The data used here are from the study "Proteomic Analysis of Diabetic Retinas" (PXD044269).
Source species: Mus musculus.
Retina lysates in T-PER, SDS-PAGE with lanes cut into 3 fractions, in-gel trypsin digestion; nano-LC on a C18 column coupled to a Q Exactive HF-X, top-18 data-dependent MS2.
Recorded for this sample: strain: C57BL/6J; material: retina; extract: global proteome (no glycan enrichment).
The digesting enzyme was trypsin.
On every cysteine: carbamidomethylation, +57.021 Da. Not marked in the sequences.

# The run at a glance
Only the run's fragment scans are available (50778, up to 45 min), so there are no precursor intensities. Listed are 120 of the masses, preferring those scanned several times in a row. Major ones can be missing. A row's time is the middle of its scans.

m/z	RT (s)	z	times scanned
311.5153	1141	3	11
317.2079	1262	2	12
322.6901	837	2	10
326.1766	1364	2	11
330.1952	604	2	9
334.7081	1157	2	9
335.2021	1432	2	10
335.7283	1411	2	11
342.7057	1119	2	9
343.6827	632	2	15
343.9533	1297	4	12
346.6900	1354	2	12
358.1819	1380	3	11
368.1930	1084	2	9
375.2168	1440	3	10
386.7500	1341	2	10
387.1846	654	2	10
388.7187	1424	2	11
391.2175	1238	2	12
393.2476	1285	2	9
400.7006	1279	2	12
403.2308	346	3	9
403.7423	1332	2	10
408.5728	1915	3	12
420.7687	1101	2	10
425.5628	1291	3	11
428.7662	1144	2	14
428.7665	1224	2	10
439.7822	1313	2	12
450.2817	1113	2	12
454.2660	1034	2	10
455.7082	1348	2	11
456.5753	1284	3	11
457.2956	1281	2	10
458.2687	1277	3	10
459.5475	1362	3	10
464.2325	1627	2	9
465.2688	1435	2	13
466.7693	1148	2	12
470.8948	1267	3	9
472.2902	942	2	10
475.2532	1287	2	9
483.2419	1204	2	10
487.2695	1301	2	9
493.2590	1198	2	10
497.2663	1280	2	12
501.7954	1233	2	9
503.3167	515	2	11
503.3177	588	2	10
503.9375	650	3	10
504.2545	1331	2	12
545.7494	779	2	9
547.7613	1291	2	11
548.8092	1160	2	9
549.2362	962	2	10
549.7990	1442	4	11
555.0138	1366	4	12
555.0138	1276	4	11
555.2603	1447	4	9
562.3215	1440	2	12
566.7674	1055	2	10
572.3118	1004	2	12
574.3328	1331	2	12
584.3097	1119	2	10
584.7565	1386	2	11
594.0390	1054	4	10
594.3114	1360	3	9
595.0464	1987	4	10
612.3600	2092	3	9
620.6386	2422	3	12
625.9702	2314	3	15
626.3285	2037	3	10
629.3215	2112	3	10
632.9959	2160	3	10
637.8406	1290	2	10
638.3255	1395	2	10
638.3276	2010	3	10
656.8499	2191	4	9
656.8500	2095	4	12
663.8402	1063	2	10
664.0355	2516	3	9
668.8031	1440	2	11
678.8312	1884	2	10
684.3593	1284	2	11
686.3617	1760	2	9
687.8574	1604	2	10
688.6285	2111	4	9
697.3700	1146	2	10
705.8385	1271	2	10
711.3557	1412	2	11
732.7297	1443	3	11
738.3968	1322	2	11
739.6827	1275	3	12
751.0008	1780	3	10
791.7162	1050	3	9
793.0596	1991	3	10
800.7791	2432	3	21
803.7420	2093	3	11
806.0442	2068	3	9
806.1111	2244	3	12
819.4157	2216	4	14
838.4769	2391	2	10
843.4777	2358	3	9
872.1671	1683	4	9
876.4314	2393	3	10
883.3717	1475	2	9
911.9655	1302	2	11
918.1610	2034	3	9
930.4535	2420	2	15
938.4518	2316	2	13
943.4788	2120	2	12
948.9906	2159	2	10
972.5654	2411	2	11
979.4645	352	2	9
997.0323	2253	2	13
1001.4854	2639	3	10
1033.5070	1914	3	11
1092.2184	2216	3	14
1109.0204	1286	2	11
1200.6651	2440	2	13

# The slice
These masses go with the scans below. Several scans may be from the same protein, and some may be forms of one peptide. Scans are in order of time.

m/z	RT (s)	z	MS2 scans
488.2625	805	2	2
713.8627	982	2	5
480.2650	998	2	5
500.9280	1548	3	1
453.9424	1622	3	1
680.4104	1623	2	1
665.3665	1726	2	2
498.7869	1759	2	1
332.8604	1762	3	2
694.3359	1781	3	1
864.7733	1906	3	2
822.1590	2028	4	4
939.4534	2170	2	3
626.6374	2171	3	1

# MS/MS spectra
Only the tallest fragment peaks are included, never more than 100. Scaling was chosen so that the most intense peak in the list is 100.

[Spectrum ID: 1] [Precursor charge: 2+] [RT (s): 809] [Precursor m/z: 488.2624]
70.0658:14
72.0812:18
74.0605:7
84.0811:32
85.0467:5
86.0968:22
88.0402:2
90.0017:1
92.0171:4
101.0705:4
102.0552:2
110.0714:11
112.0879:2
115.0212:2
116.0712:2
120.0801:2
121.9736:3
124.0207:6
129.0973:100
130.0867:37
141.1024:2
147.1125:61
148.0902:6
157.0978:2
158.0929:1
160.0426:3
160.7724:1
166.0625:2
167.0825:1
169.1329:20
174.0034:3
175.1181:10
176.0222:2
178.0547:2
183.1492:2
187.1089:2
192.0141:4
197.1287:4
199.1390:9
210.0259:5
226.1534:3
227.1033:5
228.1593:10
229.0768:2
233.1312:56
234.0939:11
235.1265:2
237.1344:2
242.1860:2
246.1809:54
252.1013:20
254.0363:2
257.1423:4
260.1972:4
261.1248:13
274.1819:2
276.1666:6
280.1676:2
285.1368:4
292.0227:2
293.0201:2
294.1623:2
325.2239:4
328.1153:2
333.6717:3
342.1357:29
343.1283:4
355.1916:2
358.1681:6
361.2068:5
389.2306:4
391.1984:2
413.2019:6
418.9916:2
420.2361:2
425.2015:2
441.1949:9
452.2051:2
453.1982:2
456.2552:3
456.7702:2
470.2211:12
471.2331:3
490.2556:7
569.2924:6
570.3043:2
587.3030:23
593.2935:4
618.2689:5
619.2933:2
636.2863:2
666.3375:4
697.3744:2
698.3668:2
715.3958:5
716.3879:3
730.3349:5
Putative peptide: M[Oxidation]IKPEDVK, very high
Peak assignments: [(147.11, "y1"), (246.18, "y2"), (361.21, "y3"), (490.26, "y4"), (587.30, "y5"), (715.40, "y6"), (261.12, "b2"), (730.33, "b6"), (130.09, "y1-NH3"), (569.29, "y5-H2O"), (698.37, "y6-NH3"), (197.13, "b2-CH4SO"), (325.22, "b3-CH4SO"), (235.13, "b4-NH3++"), (233.13, "a2"), (226.15, "KP internal"), (227.10, "PE internal"), (242.19, "IK internal"), (441.19, "PEDV internal"), (470.22, "KPED internal"), (70.07, "imm P"), (72.08, "imm V"), (84.08, "imm K-NH3"), (86.10, "imm L/I"), (88.04, "imm D"), (102.06, "imm E")]

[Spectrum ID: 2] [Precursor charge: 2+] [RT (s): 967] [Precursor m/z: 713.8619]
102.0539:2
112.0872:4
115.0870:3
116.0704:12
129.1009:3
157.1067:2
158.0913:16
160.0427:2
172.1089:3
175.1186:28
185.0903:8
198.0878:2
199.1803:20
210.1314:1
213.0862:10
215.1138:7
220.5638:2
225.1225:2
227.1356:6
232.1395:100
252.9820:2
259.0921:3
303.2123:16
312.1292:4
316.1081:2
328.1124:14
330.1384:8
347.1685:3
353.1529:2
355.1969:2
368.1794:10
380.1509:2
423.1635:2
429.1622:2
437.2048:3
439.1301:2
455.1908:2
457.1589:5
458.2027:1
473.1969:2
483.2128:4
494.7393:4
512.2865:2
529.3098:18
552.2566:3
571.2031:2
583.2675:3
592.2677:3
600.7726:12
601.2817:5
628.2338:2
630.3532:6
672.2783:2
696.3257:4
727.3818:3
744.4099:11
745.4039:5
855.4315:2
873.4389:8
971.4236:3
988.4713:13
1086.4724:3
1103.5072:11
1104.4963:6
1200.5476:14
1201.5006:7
Putative peptide: LLPDDENTPEKR, very high
Peak assignments: [(175.12, "y1"), (303.21, "y2"), (529.31, "y4"), (630.35, "y5"), (744.41, "y6"), (873.44, "y7"), (988.47, "y8"), (494.74, "y8++"), (1103.51, "y9"), (552.26, "y9++"), (1200.55, "y10"), (600.77, "y10++"), (157.11, "y1-H2O"), (158.09, "y1-NH3"), (512.29, "y4-NH3"), (727.38, "y6-NH3"), (855.43, "y7-H2O"), (971.42, "y8-NH3"), (1086.47, "y9-NH3"), (592.27, "y10-NH3++"), (199.18, "a2"), (185.09, "PD-CO internal"), (213.09, "PD internal"), (328.11, "PDD internal"), (355.20, "PEK internal"), (457.16, "PDDE internal"), (571.20, "PDDEN internal"), (102.05, "imm E"), (112.09, "imm R-NH3")]

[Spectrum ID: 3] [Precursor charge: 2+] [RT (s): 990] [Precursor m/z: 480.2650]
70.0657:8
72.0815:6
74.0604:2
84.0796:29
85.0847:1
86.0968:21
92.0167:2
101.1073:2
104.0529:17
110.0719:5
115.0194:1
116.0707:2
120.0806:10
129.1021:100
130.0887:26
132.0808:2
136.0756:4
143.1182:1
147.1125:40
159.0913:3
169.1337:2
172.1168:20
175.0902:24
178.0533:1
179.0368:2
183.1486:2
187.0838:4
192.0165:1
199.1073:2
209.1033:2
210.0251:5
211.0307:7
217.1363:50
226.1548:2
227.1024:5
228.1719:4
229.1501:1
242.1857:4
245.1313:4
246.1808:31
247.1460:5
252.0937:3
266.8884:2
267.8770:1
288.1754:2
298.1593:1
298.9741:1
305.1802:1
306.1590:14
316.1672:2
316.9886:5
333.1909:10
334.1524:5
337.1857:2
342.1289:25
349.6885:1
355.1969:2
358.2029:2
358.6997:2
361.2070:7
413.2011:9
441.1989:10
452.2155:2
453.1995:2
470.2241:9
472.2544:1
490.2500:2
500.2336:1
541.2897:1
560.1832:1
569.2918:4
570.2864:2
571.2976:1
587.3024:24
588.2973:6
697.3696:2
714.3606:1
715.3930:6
Against scan 1, the neutral mass is about 15.99 Da lighter. The peaks in common include scan 1's y1, y2, y3, y4, y5 and y6. Moved by the same mass: scan 1's b2 to 245.13.
Putative peptide: MIKPEDVK, very high
Peak assignments: [(147.11, "y1"), (246.18, "y2"), (361.21, "y3"), (490.25, "y4"), (587.30, "y5"), (715.39, "y6"), (358.20, "y6++"), (245.13, "b2"), (129.10, "y1-H2O"), (228.17, "y2-H2O"), (569.29, "y5-H2O"), (349.69, "y6-NH3++"), (217.14, "a2"), (337.19, "KPE-H2O internal"), (342.13, "PED internal"), (355.20, "KPE internal"), (441.20, "PEDV internal"), (470.22, "KPED internal"), (70.07, "imm P"), (72.08, "imm V"), (84.08, "imm K-NH3"), (86.10, "imm L/I"), (101.11, "imm K"), (104.05, "imm M")]

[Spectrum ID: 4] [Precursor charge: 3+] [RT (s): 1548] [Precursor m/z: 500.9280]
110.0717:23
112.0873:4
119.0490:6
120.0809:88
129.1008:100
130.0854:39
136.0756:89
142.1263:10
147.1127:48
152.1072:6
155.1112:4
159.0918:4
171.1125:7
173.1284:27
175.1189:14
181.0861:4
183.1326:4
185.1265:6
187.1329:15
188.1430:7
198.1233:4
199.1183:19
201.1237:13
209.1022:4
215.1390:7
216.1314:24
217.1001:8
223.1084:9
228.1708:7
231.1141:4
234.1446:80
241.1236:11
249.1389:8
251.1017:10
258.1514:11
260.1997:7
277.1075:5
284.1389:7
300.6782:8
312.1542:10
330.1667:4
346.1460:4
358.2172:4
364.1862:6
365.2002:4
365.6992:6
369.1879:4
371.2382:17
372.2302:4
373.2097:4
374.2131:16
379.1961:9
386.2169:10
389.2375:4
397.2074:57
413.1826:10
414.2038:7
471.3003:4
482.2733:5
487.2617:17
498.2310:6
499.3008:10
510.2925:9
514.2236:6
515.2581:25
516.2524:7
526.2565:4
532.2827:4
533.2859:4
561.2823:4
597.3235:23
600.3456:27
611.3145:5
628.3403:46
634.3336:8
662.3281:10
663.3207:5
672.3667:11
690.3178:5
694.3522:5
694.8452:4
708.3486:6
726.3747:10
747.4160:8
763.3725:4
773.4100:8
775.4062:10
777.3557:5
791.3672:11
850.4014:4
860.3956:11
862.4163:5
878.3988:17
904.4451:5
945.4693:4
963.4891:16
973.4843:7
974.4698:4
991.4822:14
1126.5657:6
Putative peptide: ITRQEFESIYSK, very high
Peak assignments: [(147.11, "y1"), (234.14, "y2"), (397.21, "y3"), (510.29, "y4"), (597.32, "y5"), (694.35, "y11++"), (215.14, "b2"), (371.24, "b3"), (499.30, "b4"), (628.34, "b5"), (775.41, "b6"), (904.45, "b7"), (991.48, "b8"), (129.10, "y1-H2O"), (130.09, "y1-NH3"), (216.13, "y2-H2O"), (379.20, "y3-H2O"), (708.35, "y6-H2O"), (482.27, "b4-NH3"), (611.31, "b5-NH3"), (471.30, "a4"), (600.35, "a5"), (747.42, "a6"), (963.49, "a8"), (173.13, "SI-CO internal"), (201.12, "SI internal"), (223.11, "YS-CO internal"), (251.10, "YS internal"), (312.15, "ESI-H2O internal"), (330.17, "ESI internal"), (364.19, "SIY internal"), (386.22, "TRQ internal"), (515.26, "TRQE internal"), (112.09, "imm R-NH3"), (120.08, "imm F"), (136.08, "imm Y")]

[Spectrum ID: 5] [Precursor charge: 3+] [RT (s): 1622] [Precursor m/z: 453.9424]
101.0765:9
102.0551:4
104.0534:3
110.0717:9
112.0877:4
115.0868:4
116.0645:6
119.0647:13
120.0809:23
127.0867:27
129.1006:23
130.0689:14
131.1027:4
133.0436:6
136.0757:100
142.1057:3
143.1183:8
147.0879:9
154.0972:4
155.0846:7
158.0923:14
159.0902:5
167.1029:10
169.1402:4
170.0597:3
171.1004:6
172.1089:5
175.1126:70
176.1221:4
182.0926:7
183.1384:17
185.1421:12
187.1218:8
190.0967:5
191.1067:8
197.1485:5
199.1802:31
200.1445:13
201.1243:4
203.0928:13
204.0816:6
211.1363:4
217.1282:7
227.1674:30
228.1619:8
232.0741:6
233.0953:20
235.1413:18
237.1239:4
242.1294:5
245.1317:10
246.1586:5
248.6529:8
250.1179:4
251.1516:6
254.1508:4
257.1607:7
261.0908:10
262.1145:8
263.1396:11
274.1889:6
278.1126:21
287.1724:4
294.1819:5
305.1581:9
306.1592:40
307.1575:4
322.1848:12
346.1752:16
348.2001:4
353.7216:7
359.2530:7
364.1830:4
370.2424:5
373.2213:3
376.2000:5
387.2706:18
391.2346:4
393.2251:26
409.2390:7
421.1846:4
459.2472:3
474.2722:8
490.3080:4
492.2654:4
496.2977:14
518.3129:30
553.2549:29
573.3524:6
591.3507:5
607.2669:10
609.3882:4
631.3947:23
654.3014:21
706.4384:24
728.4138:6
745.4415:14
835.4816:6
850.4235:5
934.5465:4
Putative peptide: LLQAVEPIHLAR, high
Peak assignments: [(246.16, "y2"), (496.30, "y4"), (248.65, "y4++"), (609.39, "y5"), (706.44, "y6"), (353.72, "y6++"), (835.48, "y7"), (934.55, "y8"), (158.09, "y1-NH3"), (409.24, "b4-NH3"), (199.18, "a2"), (102.06, "imm E"), (110.07, "imm H"), (112.09, "imm R-NH3")]
Looks chimeric with: KVYVTLTCAFR [z=3] - b3 391.23, y3 393.23, y4 553.25, b5 591.35, y5 654.30

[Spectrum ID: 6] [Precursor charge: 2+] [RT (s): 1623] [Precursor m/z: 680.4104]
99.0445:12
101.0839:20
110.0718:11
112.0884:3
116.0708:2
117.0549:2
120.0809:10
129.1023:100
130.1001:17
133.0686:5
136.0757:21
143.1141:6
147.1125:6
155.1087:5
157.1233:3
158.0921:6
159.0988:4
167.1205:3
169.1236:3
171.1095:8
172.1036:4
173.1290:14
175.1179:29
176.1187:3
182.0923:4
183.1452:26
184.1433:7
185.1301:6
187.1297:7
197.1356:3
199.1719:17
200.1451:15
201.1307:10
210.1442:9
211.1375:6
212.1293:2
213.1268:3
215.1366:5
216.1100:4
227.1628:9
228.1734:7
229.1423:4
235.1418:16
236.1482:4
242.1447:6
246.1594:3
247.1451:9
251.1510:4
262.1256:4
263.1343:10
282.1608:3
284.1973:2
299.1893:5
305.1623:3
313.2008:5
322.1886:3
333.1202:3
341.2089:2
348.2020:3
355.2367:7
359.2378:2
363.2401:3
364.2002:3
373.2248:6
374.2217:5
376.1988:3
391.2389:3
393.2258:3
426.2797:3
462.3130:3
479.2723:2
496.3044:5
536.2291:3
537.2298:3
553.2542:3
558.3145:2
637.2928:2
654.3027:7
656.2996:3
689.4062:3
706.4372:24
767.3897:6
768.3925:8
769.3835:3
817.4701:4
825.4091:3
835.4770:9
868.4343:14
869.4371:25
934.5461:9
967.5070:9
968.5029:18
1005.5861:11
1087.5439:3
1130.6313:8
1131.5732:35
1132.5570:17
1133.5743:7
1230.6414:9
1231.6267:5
Same neutral mass as scan 5, at another charge and at about the same time. The peaks in common include that scan's y2, y4, y6, y7 and y8.
Putative peptide: LLQAVEPIHLAR, very high
Peak assignments: [(175.12, "y1"), (246.16, "y2"), (359.24, "y3"), (496.30, "y4"), (706.44, "y6"), (835.48, "y7"), (934.55, "y8"), (1005.59, "y9"), (355.24, "b3"), (158.09, "y1-NH3"), (479.27, "y4-NH3"), (689.41, "y6-NH3"), (817.47, "y7-H2O"), (558.31, "y10-H2O++"), (110.07, "imm H"), (112.09, "imm R-NH3")]
Looks chimeric with: KVYVTLTCAFR [z=2] - b2 228.17, y2 322.19, y3 393.23, y4 553.25, y5 654.30, y6 767.39, y7 868.43, y8 967.51

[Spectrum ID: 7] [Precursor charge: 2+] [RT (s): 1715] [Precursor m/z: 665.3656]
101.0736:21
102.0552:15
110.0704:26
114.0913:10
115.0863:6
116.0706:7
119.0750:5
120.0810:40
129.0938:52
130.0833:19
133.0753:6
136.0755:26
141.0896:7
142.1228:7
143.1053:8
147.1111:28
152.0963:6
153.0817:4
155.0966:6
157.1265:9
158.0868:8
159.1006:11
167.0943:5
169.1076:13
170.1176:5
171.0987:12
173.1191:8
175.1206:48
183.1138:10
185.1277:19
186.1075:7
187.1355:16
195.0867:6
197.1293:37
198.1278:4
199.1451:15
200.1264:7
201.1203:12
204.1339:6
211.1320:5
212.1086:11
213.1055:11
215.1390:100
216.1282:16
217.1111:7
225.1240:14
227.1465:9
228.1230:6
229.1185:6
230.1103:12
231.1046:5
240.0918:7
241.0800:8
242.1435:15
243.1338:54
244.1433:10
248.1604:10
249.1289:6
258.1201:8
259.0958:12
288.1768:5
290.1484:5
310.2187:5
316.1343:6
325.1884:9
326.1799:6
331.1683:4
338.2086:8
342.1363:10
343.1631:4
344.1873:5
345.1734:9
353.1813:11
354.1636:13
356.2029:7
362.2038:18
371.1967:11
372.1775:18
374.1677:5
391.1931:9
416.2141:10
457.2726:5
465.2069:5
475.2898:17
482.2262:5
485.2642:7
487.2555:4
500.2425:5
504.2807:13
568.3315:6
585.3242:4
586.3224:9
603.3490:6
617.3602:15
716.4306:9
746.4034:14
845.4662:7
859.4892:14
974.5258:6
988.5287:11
Putative peptide: EILEELQLNTK, very high
Peak assignments: [(147.11, "y1"), (248.16, "y2"), (362.20, "y3"), (475.29, "y4"), (603.35, "y5"), (716.43, "y6"), (845.47, "y7"), (974.53, "y8"), (243.13, "b2"), (485.26, "b4"), (344.19, "y3-H2O"), (345.17, "y3-NH3"), (457.27, "y4-H2O"), (585.32, "y5-H2O"), (586.32, "y5-NH3"), (225.12, "b2-H2O"), (338.21, "b3-H2O"), (102.06, "a1"), (215.14, "a2"), (354.16, "LEE-H2O internal"), (372.18, "LEE internal")]

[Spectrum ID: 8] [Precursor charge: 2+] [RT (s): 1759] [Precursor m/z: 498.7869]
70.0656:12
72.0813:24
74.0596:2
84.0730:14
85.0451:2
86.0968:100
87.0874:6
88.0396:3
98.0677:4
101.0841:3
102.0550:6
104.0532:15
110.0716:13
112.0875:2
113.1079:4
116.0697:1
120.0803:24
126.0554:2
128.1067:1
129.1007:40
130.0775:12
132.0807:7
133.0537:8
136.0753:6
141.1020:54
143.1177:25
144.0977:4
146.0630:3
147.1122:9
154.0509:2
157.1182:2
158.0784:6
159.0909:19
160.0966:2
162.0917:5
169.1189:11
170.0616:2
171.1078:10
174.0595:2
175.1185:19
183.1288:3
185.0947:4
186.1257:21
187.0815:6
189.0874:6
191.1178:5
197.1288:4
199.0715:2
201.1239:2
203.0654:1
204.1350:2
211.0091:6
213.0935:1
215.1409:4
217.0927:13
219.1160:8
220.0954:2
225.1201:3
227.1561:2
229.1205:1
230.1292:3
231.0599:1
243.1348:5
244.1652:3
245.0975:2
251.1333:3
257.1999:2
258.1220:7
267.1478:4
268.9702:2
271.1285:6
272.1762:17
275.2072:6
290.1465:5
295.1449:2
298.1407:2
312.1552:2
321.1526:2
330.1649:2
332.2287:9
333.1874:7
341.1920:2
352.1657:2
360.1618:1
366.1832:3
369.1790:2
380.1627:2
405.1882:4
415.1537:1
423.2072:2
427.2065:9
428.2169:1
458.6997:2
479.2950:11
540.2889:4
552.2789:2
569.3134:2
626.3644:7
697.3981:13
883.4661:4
Putative peptide: IWAFFGKK, very high
Peak assignments: [(147.11, "y1"), (275.21, "y2"), (332.23, "y3"), (479.30, "y4"), (626.36, "y5"), (697.40, "y6"), (129.10, "y1-H2O"), (272.18, "a2"), (352.17, "FFG internal"), (405.19, "WAF internal"), (86.10, "imm L/I"), (120.08, "imm F"), (159.09, "imm W")]

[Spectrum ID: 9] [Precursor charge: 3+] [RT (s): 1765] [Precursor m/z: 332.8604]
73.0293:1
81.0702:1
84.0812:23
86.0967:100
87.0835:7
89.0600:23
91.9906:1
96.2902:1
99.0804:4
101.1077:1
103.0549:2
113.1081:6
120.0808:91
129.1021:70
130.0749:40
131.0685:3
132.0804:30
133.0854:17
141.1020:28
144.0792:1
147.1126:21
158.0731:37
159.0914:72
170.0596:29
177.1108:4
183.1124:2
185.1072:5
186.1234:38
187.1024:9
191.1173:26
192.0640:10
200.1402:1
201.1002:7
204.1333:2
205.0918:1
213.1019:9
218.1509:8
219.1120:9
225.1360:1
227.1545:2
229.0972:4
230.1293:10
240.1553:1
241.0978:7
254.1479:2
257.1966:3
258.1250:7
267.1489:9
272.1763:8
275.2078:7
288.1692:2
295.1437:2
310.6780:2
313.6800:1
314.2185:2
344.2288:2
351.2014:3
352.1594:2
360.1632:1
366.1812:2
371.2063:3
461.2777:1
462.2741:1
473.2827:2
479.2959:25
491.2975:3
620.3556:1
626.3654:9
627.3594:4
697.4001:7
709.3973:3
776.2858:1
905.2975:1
The same neutral mass as scan 8, in a different charge state and at about the same time. Shared peaks include that scan's y1, y2, y4, y5 and y6.
Putative peptide: IWAFFGKK, very high
Peak assignments: [(147.11, "y1"), (275.21, "y2"), (479.30, "y4"), (240.16, "y4++"), (626.37, "y5"), (697.40, "y6"), (371.21, "b3"), (129.10, "y1-H2O"), (257.20, "y2-H2O"), (314.22, "y3-H2O"), (462.27, "y4-NH3"), (272.18, "a2"), (366.18, "AFF internal"), (84.08, "imm K-NH3"), (86.10, "imm L/I"), (101.11, "imm K"), (120.08, "imm F"), (159.09, "imm W")]

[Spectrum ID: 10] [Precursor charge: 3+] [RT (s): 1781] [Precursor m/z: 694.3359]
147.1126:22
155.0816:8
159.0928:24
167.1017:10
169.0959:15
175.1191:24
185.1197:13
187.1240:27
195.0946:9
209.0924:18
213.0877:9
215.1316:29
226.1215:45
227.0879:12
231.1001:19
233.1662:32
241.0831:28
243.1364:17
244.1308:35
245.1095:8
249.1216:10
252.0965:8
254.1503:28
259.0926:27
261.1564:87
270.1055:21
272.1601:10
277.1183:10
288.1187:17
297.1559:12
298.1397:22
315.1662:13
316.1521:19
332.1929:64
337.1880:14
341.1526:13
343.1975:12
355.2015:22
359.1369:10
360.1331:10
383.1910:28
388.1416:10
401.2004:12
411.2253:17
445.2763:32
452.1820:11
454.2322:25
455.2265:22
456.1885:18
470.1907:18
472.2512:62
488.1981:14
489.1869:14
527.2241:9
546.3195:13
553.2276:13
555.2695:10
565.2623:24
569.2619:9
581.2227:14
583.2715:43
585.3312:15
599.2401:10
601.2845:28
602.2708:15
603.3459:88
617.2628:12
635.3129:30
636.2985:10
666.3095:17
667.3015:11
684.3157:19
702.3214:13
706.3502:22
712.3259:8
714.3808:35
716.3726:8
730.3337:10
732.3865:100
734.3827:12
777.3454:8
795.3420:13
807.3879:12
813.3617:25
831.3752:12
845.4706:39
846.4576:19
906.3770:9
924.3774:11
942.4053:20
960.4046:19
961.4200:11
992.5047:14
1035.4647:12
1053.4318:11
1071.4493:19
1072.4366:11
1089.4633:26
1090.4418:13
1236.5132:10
Putative peptide: EDDKLTEEEFIEGTLANK, very high
Peak assignments: [(147.11, "y1"), (261.16, "y2"), (332.19, "y3"), (445.28, "y4"), (546.32, "y5"), (603.35, "y6"), (732.39, "y7"), (845.47, "y8"), (488.20, "b4"), (601.28, "b5"), (702.32, "b6"), (831.38, "b7"), (960.40, "b8"), (1089.46, "b9"), (1236.51, "b10"), (244.13, "y2-NH3"), (315.17, "y3-NH3"), (585.33, "y6-H2O"), (714.38, "y7-H2O"), (470.19, "b4-H2O"), (583.27, "b5-H2O"), (684.32, "b6-H2O"), (813.36, "b7-H2O"), (942.41, "b8-H2O"), (1071.45, "b9-H2O"), (1072.44, "b9-NH3"), (666.31, "b11-H2O++"), (241.08, "EE-H2O internal"), (249.12, "EF-CO internal"), (254.15, "GTL-H2O internal"), (259.09, "EE internal"), (270.11, "EGT-H2O internal"), (272.16, "GTL internal"), (277.12, "EF internal"), (288.12, "EGT internal"), (343.20, "GTLA internal"), (401.20, "IEGT internal")]

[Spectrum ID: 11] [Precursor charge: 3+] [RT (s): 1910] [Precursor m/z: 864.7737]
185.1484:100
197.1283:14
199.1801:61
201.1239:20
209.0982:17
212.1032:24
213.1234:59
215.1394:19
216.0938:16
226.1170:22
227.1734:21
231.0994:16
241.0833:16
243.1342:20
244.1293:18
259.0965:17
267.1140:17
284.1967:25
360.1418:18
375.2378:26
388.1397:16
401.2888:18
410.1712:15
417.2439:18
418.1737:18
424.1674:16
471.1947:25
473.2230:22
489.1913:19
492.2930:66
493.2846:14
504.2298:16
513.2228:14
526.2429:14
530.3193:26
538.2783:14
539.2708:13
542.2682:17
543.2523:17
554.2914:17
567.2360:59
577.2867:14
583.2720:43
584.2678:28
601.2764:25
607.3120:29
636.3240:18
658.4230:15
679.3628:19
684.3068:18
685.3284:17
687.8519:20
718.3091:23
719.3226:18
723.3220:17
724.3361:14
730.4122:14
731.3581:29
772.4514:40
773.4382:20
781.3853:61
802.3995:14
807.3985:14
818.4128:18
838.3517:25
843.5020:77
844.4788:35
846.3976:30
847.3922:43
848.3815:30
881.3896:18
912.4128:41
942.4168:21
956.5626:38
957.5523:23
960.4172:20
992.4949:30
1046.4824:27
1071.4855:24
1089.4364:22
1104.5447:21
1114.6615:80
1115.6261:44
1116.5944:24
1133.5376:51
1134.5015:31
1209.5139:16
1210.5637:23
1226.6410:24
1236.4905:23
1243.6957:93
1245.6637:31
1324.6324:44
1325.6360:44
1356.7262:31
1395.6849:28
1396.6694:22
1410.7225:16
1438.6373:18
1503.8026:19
Against scan 10, the neutral mass is about 511.31 Da heavier. The peaks in common include scan 10's b5 and b8. Shifted by that mass: that scan's y1 to 658.42 (y5 here), y3 to 843.50 (y7 here), y6 to 1114.66 (y10 here), y7 to 1243.70 (y11 here).
Putative peptide: EDDKLTEEEFIEGTLANKEILR, high
Peak assignments: [(401.29, "y3"), (530.32, "y4"), (658.42, "y5"), (843.50, "y7"), (1114.66, "y10"), (1243.70, "y11"), (601.28, "b5"), (960.42, "b8"), (583.27, "b5-H2O"), (584.27, "b5-NH3"), (684.31, "b6-H2O"), (942.42, "b8-H2O")]

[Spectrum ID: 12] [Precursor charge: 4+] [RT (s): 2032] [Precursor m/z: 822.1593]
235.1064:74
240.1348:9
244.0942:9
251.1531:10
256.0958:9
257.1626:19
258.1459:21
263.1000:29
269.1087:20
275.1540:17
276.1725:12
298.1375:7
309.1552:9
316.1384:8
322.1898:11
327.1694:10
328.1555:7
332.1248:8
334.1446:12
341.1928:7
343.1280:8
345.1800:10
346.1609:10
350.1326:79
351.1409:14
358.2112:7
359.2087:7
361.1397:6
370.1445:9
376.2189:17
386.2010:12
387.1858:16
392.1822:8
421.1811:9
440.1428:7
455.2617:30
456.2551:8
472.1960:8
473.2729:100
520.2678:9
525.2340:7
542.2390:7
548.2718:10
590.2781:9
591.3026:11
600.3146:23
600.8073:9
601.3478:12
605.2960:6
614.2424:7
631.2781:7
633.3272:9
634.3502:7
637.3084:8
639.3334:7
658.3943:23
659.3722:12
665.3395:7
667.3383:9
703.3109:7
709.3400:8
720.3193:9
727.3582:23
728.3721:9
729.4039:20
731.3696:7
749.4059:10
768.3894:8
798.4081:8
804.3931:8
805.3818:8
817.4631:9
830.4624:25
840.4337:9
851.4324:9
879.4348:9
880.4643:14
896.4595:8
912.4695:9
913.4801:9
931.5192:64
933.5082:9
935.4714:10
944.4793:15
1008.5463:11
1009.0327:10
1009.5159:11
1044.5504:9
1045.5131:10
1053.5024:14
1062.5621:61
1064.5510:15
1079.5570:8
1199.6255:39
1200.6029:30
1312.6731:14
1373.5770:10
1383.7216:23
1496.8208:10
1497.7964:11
Putative peptide: SFDANSDGTLDFKEYVIALHMTTAGKPTQK, high
Peak assignments: [(376.22, "y3"), (473.27, "y4"), (658.39, "y6"), (830.46, "y8"), (931.52, "y9"), (1062.56, "y10"), (1199.63, "y11"), (600.31, "y11++"), (1383.72, "y13"), (1496.82, "y14"), (1008.55, "y18++"), (235.11, "b2"), (350.13, "b3"), (257.16, "y2-H2O"), (258.15, "y2-NH3"), (358.21, "y3-H2O"), (455.26, "y4-H2O"), (1044.55, "y10-H2O"), (591.30, "y11-H2O++"), (332.12, "b3-H2O"), (263.10, "FD internal"), (269.11, "HM internal"), (276.17, "FK internal"), (334.14, "MTT internal"), (387.19, "DGTL internal"), (392.18, "EYV internal")]

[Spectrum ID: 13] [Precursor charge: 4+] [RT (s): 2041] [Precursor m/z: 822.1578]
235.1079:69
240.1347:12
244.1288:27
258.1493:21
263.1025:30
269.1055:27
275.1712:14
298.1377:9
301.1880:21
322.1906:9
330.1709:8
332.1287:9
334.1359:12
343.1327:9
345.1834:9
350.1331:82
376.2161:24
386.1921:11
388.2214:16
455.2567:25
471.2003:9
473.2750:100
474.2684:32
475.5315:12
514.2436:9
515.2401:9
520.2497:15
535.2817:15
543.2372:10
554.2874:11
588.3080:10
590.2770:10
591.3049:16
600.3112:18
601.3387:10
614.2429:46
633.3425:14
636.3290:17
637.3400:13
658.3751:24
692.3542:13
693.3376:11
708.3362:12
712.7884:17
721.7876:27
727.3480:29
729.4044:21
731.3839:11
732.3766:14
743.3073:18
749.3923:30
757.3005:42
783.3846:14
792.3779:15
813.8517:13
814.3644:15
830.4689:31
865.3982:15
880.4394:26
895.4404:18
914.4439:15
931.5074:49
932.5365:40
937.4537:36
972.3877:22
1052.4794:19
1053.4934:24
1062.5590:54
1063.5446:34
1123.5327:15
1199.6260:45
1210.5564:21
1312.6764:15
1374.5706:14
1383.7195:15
Same precursor as scan 12 and at about the same time. Shared peaks include that scan's y3, y4, y8, y9, y10, y11, y11++ and y13.
Putative peptide: SFDANSDGTLDFKEYVIALHMTTAGKPTQK, high
Peak assignments: [(275.17, "y2"), (376.22, "y3"), (473.28, "y4"), (301.19, "y5++"), (658.38, "y6"), (830.47, "y8"), (931.51, "y9"), (1062.56, "y10"), (1199.63, "y11"), (600.31, "y11++"), (1383.72, "y13"), (235.11, "b2"), (350.13, "b3"), (258.15, "y2-NH3"), (455.26, "y4-H2O"), (591.30, "y11-H2O++"), (332.13, "b3-H2O"), (334.14, "FDA internal"), (471.20, "HMTT internal")]

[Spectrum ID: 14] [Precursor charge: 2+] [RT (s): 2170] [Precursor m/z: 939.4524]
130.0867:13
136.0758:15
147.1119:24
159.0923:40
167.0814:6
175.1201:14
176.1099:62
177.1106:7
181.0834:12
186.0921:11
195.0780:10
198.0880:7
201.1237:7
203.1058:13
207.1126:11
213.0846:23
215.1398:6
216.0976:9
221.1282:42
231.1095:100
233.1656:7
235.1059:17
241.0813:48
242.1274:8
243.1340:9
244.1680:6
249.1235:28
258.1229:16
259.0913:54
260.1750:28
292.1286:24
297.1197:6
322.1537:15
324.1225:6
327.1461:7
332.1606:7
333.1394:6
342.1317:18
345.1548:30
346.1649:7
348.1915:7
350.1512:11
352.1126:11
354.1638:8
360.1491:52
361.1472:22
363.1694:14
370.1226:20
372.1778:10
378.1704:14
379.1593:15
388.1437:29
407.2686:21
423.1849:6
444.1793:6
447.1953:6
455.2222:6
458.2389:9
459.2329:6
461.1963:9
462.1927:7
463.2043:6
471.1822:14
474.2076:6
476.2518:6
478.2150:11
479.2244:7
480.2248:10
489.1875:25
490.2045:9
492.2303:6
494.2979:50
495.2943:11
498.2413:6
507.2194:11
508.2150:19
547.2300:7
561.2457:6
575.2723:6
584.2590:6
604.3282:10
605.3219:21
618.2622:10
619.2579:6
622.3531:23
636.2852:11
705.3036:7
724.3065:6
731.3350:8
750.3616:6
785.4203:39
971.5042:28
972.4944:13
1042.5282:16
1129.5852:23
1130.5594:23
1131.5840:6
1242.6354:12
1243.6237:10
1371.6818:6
Putative peptide: FTEEELSAWYQSFLK, very high
Peak assignments: [(147.11, "y1"), (407.27, "y3"), (494.30, "y4"), (622.35, "y5"), (785.42, "y6"), (971.50, "y7"), (1042.53, "y8"), (1129.59, "y9"), (1242.64, "y10"), (1371.68, "y11"), (249.12, "b2"), (378.17, "b3"), (130.09, "y1-NH3"), (605.32, "y5-NH3"), (231.11, "b2-H2O"), (360.15, "b3-H2O"), (731.34, "b6-H2O"), (221.13, "a2"), (327.15, "SAW-H2O internal"), (345.15, "SAW internal"), (348.19, "SFL internal"), (354.16, "EEL-H2O internal"), (363.17, "QSF internal"), (372.18, "EEL internal"), (379.16, "YQS internal"), (458.24, "LSAW internal"), (476.25, "QSFL internal"), (136.08, "imm Y"), (159.09, "imm W")]

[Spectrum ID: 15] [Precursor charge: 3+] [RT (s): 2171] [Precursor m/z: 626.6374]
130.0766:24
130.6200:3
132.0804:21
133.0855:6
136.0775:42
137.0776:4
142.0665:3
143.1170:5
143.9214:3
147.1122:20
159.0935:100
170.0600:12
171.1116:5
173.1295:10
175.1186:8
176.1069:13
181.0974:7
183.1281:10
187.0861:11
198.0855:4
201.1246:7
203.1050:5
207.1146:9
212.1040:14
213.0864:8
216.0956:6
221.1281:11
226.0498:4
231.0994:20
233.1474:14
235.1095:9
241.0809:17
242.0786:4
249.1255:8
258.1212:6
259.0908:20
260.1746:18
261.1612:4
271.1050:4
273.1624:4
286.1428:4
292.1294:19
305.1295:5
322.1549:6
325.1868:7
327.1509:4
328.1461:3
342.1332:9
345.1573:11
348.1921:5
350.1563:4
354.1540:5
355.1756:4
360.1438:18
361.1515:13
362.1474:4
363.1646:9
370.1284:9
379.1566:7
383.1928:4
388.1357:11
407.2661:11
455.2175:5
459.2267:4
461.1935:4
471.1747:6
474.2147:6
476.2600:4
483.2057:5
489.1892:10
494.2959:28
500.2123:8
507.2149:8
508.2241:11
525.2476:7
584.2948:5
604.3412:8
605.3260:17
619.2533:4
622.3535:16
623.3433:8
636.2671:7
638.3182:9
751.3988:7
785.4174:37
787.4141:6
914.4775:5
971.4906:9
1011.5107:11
The same neutral mass as scan 14, in a different charge state and at about the same time. The peaks in common include scan 14's b2, y1, y3, y4, y5, y6 and y7.
Putative peptide: FTEEELSAWYQSFLK, very high
Peak assignments: [(147.11, "y1"), (407.27, "y3"), (494.30, "y4"), (622.35, "y5"), (785.42, "y6"), (971.49, "y7"), (249.13, "b2"), (507.21, "b4"), (604.34, "y5-H2O"), (605.33, "y5-NH3"), (489.19, "b4-H2O"), (221.13, "a2"), (345.16, "SAW internal"), (348.19, "SFL internal"), (363.16, "QSF internal"), (388.14, "EEE internal"), (136.08, "imm Y"), (159.09, "imm W")]

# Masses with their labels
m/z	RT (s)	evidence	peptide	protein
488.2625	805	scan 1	M[Oxidation]IKPEDVK	Rcvrn
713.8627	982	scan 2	LLPDDENTPEKR	Rcvrn
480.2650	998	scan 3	MIKPEDVK	Rcvrn
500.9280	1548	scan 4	ITRQEFESIYSK	Rcvrn
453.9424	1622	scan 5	LLQAVEPIHLAR	Psmd5
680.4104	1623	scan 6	LLQAVEPIHLAR	Psmd5
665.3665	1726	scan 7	EILEELQLNTK	Rcvrn
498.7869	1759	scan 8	IWAFFGKK	Rcvrn
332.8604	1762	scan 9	IWAFFGKK	Rcvrn
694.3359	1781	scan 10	EDDKLTEEEFIEGTLANK	Rcvrn
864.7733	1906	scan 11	EDDKLTEEEFIEGTLANKEILR	Rcvrn
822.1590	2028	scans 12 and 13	SFDANSDGTLDFKEYVIALHMTTAGKPTQK	Rcvrn
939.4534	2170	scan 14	FTEEELSAWYQSFLK	Rcvrn
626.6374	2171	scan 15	FTEEELSAWYQSFLK	Rcvrn

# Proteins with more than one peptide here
- Scans 1, 2, 3, 4, 7, 8, 9, 10, 11, 12, 13, 14 and 15: 9 peptides of Recoverin (Rcvrn, P34057). These scans cover residues 12-37, 44-55, 72-101, 132-151 and 155-184 of its 202 residues.